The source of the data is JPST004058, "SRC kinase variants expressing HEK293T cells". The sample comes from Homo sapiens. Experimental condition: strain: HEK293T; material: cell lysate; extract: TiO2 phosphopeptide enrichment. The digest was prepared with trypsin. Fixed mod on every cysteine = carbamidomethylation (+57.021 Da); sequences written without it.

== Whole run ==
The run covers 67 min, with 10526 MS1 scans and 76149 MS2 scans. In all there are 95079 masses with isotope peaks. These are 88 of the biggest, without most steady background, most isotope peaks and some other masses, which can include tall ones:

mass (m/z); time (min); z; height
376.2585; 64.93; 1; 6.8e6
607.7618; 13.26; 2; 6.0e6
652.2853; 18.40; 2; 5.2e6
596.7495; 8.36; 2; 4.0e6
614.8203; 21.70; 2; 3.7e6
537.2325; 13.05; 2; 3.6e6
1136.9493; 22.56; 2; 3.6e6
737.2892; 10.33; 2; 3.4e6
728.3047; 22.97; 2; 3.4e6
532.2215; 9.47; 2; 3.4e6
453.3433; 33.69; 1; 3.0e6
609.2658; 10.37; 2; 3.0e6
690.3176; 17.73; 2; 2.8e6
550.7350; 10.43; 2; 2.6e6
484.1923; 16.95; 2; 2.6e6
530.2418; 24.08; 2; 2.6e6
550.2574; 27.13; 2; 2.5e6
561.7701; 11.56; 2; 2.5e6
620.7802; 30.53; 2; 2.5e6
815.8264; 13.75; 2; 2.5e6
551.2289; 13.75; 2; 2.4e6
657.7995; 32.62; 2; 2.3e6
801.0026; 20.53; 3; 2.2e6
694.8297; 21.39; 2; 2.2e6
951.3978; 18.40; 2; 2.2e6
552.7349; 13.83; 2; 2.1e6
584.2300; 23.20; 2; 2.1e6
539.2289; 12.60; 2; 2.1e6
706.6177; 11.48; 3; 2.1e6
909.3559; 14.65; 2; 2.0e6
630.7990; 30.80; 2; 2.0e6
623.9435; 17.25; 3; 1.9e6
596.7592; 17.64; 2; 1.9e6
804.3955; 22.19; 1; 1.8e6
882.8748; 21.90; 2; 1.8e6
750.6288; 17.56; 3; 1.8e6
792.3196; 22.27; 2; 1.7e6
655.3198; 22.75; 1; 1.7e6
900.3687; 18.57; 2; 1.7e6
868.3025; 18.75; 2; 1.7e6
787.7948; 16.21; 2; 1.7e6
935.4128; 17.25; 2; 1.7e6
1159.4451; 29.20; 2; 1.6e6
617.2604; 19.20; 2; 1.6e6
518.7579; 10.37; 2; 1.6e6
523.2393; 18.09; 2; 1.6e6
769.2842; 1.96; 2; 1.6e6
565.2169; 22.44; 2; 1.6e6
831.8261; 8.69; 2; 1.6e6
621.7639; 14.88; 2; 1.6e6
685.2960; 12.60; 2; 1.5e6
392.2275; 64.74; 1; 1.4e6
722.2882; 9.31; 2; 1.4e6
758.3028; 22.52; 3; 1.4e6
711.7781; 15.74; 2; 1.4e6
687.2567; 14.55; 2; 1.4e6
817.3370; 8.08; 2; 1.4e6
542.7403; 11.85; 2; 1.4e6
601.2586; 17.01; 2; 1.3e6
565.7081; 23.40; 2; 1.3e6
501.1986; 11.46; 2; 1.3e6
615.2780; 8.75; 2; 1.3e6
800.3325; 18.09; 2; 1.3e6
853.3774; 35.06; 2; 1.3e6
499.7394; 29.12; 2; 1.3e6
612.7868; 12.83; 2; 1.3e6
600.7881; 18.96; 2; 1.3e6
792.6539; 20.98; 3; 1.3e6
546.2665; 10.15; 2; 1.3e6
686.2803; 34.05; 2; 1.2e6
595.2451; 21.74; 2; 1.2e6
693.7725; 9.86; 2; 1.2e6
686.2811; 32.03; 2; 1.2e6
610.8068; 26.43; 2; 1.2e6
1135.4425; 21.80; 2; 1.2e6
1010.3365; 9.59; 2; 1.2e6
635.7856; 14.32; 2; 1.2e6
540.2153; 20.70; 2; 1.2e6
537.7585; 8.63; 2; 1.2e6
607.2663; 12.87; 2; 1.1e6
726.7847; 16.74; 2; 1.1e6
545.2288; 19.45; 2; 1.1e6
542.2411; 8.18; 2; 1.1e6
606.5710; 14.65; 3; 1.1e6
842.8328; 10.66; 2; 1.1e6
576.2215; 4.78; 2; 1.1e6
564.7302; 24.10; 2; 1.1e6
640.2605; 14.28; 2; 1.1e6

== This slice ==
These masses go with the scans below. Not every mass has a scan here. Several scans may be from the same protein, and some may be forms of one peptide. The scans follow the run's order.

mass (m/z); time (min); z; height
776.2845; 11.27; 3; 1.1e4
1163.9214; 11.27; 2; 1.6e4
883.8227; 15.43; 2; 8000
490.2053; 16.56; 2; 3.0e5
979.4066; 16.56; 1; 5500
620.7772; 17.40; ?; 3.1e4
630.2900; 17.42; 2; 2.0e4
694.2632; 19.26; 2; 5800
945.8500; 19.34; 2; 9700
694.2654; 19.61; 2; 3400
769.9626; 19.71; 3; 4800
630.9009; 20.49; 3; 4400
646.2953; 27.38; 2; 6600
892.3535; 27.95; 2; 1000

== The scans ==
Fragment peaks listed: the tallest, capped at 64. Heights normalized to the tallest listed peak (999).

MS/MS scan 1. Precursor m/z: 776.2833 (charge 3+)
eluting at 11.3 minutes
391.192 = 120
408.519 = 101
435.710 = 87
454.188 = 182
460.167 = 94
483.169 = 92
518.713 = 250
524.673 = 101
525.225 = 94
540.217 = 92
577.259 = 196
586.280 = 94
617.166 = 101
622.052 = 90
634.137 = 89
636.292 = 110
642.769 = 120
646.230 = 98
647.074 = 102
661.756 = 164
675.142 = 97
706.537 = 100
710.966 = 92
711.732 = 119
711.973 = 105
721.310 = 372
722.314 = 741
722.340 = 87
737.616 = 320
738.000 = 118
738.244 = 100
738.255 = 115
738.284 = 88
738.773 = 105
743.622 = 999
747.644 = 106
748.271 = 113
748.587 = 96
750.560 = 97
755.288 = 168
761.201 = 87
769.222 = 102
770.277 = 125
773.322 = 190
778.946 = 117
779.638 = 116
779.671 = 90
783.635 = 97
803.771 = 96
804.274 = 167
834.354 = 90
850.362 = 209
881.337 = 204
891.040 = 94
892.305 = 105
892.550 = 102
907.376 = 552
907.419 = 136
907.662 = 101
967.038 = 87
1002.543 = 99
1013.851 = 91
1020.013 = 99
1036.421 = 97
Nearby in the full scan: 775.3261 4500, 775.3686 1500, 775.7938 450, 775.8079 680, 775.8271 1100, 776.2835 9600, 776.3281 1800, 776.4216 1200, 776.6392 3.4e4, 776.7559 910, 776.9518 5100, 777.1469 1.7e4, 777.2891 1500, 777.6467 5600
Peak assignments: {"y3": 391.19, "y9^2": 454.19, "y10^2": 518.71, "b9^2": 524.67, "y5": 577.26, "b6": 586.28, "b12-H3PO4^2": 661.76, "y7": 721.31, "precursor-H3PO4^3": 743.62, "precursor-H2O^3": 770.28, "b14^2": 803.77, "b14^2 13C": 804.27, "y8": 850.36, "b8": 881.34, "y9": 907.38, "y18^2": 1013.85, "y10": 1036.42}
Candidate sequences:
1. KGDVEGS(ph)QS(ph)QDEGEGSGESER 99%

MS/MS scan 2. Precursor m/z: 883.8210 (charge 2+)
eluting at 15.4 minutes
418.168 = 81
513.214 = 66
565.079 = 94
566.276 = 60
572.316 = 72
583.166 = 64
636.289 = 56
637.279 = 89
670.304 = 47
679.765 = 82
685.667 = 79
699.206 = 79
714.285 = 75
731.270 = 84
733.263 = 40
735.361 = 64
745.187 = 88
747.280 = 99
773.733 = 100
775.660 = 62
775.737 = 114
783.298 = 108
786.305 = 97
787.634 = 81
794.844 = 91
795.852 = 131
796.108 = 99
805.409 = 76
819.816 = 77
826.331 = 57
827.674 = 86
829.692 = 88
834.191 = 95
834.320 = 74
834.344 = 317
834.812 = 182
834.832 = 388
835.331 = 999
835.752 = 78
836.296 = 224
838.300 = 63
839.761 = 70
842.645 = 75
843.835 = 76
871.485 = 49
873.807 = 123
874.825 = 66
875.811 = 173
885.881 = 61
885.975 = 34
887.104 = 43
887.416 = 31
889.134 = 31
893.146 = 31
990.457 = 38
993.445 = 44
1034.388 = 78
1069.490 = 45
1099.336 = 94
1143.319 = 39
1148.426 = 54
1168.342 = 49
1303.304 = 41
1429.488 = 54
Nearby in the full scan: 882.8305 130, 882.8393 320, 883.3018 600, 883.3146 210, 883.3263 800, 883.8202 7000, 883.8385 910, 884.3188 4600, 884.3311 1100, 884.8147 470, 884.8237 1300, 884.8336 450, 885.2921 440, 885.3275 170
Peak assignments: {"y5": 566.28, "b5-NH3": 583.17, "y6": 733.26, "precursor-H3PO4^2": 834.83, "precursor-H2O^2": 874.83, "b8": 1034.39, "y9-H3PO4": 1069.49}
Candidate sequences:
1. NQGGY(ph)DRYS(ph)GGNYR 35%
2. NQGGYDRY(ph)S(ph)GGNYR 10%
3. NQGGY(ph)DRYSGGNY(ph)R 5%
Same sequence; the site is what is uncertain.

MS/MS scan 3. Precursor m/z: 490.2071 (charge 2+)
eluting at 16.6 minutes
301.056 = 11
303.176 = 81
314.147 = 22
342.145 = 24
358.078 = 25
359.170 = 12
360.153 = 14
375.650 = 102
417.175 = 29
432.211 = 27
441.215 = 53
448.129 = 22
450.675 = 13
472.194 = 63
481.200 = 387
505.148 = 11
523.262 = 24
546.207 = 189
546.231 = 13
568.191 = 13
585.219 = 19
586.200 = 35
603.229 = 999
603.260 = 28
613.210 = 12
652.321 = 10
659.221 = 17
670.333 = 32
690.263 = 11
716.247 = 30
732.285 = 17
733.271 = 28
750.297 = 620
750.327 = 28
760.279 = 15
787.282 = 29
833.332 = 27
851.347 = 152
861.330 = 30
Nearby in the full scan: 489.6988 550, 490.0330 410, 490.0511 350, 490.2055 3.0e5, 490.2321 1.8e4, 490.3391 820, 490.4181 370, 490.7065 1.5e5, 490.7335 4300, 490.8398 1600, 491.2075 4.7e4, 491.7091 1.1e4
Peak assignments: {"int GY(ph)": 301.06, "y3": 303.18, "int GY(ph)G": 358.08, "b3-H2O": 359.17, "b3-NH3": 360.15, "y6^2": 375.65, "b4-NH3": 417.18, "precursor-H3PO4^2": 441.22, "int FGY(ph)": 448.13, "precursor-H2O^2": 481.20, "int FGY(ph)G": 505.15, "y4": 546.21, "y5-NH3": 586.20, "y5": 603.23, "b5-H2O": 659.22, "b6-H2O": 716.25, "y6-NH3": 733.27, "y6": 750.30, "b7-H2O": 787.28, "y7-H2O": 833.33, "y7": 851.35}
Candidate sequences:
1. QTFGY(ph)GAR 99%

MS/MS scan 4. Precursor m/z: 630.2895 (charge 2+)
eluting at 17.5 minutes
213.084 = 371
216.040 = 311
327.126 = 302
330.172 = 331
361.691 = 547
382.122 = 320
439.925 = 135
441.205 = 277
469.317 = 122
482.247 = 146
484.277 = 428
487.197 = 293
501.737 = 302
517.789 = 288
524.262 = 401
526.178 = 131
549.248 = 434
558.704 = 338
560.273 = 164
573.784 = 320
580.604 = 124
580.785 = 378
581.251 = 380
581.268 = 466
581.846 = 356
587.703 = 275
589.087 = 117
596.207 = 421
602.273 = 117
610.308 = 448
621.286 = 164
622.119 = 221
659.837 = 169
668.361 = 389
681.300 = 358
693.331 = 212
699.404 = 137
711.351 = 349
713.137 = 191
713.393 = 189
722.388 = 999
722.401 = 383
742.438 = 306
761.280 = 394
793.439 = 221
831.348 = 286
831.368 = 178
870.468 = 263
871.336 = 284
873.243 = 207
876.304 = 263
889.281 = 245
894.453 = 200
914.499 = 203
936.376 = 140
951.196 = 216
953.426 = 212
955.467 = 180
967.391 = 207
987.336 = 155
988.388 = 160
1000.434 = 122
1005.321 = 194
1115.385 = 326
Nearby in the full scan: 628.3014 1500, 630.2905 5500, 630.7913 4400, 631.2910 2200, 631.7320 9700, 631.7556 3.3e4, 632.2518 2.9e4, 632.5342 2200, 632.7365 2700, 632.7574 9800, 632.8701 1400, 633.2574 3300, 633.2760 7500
Peak assignments: -
Candidate sequences: no peptide assigned

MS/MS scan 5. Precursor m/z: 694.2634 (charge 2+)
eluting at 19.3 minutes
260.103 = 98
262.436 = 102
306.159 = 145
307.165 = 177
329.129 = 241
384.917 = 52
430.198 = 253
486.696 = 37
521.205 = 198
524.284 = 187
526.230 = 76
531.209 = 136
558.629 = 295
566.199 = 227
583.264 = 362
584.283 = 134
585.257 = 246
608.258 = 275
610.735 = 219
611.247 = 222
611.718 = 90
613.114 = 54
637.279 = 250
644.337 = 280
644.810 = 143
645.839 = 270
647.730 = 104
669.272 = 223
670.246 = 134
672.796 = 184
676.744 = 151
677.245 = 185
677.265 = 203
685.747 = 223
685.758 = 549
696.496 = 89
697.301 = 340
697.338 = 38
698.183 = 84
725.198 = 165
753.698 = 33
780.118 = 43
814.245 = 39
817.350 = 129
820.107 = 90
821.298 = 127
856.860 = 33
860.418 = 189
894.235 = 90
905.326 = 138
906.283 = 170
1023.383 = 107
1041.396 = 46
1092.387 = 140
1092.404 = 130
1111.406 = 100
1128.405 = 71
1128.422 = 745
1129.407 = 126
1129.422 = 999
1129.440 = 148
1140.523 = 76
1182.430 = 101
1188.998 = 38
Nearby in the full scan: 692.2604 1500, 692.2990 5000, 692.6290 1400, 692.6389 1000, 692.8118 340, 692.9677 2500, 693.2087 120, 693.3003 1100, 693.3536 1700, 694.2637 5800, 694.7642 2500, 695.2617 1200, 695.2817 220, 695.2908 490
Peak assignments: {"b2": 260.10, "y2": 306.16, "b3-H2O": 329.13, "y7^2": 521.21, "y4": 583.26, "precursor-NH3^2": 685.75, "y5": 697.30, "y7-H2O": 1023.38, "y7": 1041.40, "y8-NH3": 1111.41, "y8": 1128.42, "y8 13C": 1129.42}
Candidate sequences:
1. MQSTY(ph)NYNMR 80%
2. MQST(ph)YNYNMR 10%
Same sequence; the site is what is uncertain.

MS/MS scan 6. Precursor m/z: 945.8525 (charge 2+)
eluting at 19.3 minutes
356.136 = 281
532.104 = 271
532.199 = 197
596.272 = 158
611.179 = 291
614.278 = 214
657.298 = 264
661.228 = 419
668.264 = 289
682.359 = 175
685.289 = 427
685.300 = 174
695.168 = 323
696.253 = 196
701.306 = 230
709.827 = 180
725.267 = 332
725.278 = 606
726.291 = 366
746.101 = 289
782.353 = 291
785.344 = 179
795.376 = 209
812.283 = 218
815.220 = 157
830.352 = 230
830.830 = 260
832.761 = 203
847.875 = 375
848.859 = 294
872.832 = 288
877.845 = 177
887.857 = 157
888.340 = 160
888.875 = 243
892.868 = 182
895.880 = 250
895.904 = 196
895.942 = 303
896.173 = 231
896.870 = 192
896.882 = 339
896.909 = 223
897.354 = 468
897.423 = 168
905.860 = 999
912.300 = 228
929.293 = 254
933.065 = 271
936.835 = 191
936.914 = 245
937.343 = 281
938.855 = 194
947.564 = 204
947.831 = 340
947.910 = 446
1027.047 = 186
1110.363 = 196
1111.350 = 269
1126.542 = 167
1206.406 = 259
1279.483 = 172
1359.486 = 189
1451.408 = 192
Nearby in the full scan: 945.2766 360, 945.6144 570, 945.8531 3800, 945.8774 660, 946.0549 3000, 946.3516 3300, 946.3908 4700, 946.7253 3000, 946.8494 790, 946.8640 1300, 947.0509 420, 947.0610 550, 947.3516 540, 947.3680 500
Peak assignments: {"y4": 532.20, "a5": 657.30, "b5-NH3": 668.26, "b5": 685.29, "y12^2": 725.27, "b6": 782.35, "precursor-H3PO4^2": 896.87, "precursor-H2O^2": 936.84, "precursor-NH3^2": 937.34, "y10": 1206.41, "b11": 1359.49}
Candidate sequences:
1. YYDSRPGGY(ph)GYGY(ph)GR 45%
2. YYDSRPGGYGY(ph)GY(ph)GR 30%
3. YYDSRPGGY(ph)GY(ph)GYGR 15%
Same sequence; the site is what is uncertain.

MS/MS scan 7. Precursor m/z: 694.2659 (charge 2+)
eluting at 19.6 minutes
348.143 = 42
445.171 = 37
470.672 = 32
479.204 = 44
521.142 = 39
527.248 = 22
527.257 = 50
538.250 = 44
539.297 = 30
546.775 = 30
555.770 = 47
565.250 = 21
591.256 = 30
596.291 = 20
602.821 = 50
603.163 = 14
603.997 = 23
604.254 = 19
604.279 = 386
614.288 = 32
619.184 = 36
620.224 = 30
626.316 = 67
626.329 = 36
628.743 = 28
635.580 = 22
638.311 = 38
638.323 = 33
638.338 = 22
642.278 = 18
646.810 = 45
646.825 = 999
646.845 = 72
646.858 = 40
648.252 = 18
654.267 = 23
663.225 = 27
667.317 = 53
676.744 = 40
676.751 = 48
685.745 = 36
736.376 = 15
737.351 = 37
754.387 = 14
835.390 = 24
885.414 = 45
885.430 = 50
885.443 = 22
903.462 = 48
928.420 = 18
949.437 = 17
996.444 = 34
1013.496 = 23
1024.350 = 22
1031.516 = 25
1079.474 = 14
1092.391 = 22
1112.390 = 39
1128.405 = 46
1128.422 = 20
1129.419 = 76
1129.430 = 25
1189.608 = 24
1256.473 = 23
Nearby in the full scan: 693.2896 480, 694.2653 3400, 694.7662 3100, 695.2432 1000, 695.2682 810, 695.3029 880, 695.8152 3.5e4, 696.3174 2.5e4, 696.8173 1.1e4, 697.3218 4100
Peak assignments: {"y6^2": 470.67, "y9-NH3^2": 620.22, "y9^2": 628.74, "y4": 663.23, "precursor-NH3^2": 685.75, "y7-NH3": 1024.35, "y8": 1128.42, "y8 13C": 1129.43, "y9": 1256.47}
Candidate sequences:
1. MQSTYNY(ph)NMR 65%
2. MQSTY(ph)NYNMR 20%
Same sequence; the site is what is uncertain.

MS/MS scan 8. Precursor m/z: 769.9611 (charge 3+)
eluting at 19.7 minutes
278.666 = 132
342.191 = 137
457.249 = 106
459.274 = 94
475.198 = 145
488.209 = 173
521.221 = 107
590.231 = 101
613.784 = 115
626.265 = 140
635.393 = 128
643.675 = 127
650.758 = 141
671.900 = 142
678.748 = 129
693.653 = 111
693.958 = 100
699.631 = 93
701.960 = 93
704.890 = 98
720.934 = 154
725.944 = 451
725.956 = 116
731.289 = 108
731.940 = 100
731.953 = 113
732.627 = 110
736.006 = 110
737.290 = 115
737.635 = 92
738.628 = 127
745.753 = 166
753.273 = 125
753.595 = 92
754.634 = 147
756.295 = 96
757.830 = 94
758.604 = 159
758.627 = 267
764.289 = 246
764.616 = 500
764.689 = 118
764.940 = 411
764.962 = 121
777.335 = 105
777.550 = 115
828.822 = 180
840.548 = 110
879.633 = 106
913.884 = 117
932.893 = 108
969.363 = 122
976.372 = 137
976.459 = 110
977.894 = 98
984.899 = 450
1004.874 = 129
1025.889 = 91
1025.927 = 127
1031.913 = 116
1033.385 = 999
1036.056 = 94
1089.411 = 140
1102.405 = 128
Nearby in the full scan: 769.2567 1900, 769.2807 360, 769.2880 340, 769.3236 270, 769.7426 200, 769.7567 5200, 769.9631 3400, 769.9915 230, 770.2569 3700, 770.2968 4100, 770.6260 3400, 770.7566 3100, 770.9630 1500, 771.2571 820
Peak assignments: {"b9^2": 521.22, "b12-H2O^2": 626.27, "precursor-H3PO4^3": 737.29, "precursor-NH3^3": 764.29, "y13-NH3^2": 828.82, "y15^2": 976.37, "y16^2": 1004.87, "y17^2": 1033.39}
Candidate sequences:
1. NQGGYDRYSGGNY(ph)RDNYDN 30%
2. NQGGYDRYSGGNYRDNY(ph)DN 15%
3. NQGGY(ph)DRYSGGNYRDNYDN 5%
Same sequence; the site is what is uncertain.

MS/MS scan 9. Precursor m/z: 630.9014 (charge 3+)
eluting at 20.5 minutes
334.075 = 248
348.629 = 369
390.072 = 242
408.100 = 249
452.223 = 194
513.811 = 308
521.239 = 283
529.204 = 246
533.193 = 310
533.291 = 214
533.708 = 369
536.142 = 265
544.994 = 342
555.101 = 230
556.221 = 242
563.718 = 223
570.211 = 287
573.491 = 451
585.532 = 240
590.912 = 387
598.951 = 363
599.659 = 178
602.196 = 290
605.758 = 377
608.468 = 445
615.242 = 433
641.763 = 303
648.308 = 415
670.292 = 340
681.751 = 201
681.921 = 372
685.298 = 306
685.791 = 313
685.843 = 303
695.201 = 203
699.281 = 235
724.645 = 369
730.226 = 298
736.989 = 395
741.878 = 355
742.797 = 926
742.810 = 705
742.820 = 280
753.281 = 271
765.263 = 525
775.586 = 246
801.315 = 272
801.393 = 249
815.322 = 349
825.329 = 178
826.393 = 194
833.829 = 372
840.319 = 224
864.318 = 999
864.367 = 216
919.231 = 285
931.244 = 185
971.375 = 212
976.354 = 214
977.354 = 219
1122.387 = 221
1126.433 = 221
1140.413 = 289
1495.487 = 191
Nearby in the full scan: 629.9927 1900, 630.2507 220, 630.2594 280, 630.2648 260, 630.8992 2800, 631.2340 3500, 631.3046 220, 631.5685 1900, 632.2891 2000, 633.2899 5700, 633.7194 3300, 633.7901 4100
Peak assignments: {"y4": 452.22, "y10^2": 563.72, "b9^2": 570.21, "int Y(ph)DSR": 602.20, "y11^2": 641.76, "y12^2": 685.30, "y13^2": 742.80, "b5": 765.26, "y14^2": 864.32, "b8": 976.35, "b8 13C": 977.35, "b9-NH3": 1122.39, "y10": 1126.43}
Candidate sequences:
1. YY(ph)DSRPGGYGY(ph)GYGR 75%
2. YY(ph)DSRPGGY(ph)GYGYGR 20%
Same sequence; the site is what is uncertain.

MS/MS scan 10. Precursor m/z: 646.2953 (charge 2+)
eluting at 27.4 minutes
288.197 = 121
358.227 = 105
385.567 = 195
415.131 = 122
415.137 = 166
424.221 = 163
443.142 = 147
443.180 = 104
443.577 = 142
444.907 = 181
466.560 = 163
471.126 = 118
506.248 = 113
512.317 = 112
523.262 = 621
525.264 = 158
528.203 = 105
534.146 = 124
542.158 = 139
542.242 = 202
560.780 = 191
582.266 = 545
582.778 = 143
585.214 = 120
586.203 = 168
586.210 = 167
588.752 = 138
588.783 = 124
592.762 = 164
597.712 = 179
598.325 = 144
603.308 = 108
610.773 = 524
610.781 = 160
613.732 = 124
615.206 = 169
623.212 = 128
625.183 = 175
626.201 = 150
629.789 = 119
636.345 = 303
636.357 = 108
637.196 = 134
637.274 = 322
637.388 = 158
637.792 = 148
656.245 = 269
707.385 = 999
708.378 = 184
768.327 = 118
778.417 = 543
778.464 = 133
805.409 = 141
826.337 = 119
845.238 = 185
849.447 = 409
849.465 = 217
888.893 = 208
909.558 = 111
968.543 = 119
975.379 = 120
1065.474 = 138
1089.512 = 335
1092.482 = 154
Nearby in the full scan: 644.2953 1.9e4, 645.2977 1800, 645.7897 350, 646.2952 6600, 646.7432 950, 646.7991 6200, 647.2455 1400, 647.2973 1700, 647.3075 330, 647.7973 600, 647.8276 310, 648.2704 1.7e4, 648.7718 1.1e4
Peak assignments: {"y4": 523.26, "y10^2": 582.27, "b6": 585.21, "y11^2": 610.77, "y5": 636.35, "precursor-NH3^2": 637.79, "b7": 656.25, "y6": 707.39, "y7": 778.42, "y8": 849.47, "y9": 1092.48}
Candidate sequences:
1. AGAY(ph)AAALQGYR 99%

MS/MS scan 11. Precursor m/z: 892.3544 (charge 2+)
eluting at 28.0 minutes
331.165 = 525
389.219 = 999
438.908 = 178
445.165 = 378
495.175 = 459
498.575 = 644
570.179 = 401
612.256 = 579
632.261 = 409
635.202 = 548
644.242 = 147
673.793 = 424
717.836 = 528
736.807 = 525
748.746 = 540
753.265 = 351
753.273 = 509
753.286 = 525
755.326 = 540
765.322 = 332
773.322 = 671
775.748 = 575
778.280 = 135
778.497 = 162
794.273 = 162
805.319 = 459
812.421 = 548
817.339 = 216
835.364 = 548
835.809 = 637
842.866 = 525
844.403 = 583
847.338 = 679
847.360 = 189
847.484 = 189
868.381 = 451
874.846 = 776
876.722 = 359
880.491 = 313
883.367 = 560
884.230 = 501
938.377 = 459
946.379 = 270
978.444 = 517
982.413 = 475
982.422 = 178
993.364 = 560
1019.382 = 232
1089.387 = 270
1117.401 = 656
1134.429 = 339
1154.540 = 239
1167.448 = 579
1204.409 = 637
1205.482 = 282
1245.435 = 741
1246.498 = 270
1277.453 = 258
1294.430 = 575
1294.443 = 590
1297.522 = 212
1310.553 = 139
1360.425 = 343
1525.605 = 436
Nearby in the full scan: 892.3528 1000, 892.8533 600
Peak assignments: {"b3": 389.22, "y13-H2O^2": 753.27, "b6": 765.32, "b7-NH3": 805.32, "y14^2": 835.81, "y7": 847.34, "y9": 1019.38, "y10-NH3": 1117.40, "y10": 1134.43, "y11": 1294.44}
Candidate sequences:
1. LFQTCDGDGDGY(ph)ISR 75%
2. LFQTCDGDGDGYIS(ph)R 15%
Same sequence; the site is what is uncertain.

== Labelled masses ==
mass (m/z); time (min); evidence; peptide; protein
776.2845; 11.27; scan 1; KGDVEGS(ph)QS(ph)QDEGEGSGESER; SMC3
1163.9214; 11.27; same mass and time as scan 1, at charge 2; KGDVEGS(ph)QS(ph)QDEGEGSGESER; SMC3
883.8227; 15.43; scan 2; NQGGY(ph)DRYS(ph)GGNYR (only a guess); RBM3, if the peptide is right
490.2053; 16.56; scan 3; QTFGY(ph)GAR; AHSA1
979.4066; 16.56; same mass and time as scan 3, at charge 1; QTFGY(ph)GAR; AHSA1
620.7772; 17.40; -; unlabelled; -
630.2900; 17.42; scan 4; unlabelled; -
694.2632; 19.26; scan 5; MQSTY(ph)NYNMR (site uncertain); STAU1
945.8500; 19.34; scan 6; YYDSRPGGY(ph)GYGY(ph)GR (site uncertain); RBM3
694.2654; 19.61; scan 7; MQSTYNY(ph)NMR (site uncertain); STAU1
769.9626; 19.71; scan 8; NQGGYDRYSGGNY(ph)RDNYDN (only a guess); RBM3, if the peptide is right
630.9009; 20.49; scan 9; YY(ph)DSRPGGYGY(ph)GYGR (site uncertain); RBM3
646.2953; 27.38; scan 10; AGAY(ph)AAALQGYR; SNX15
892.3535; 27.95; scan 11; LFQTCDGDGDGY(ph)ISR (site uncertain); MCC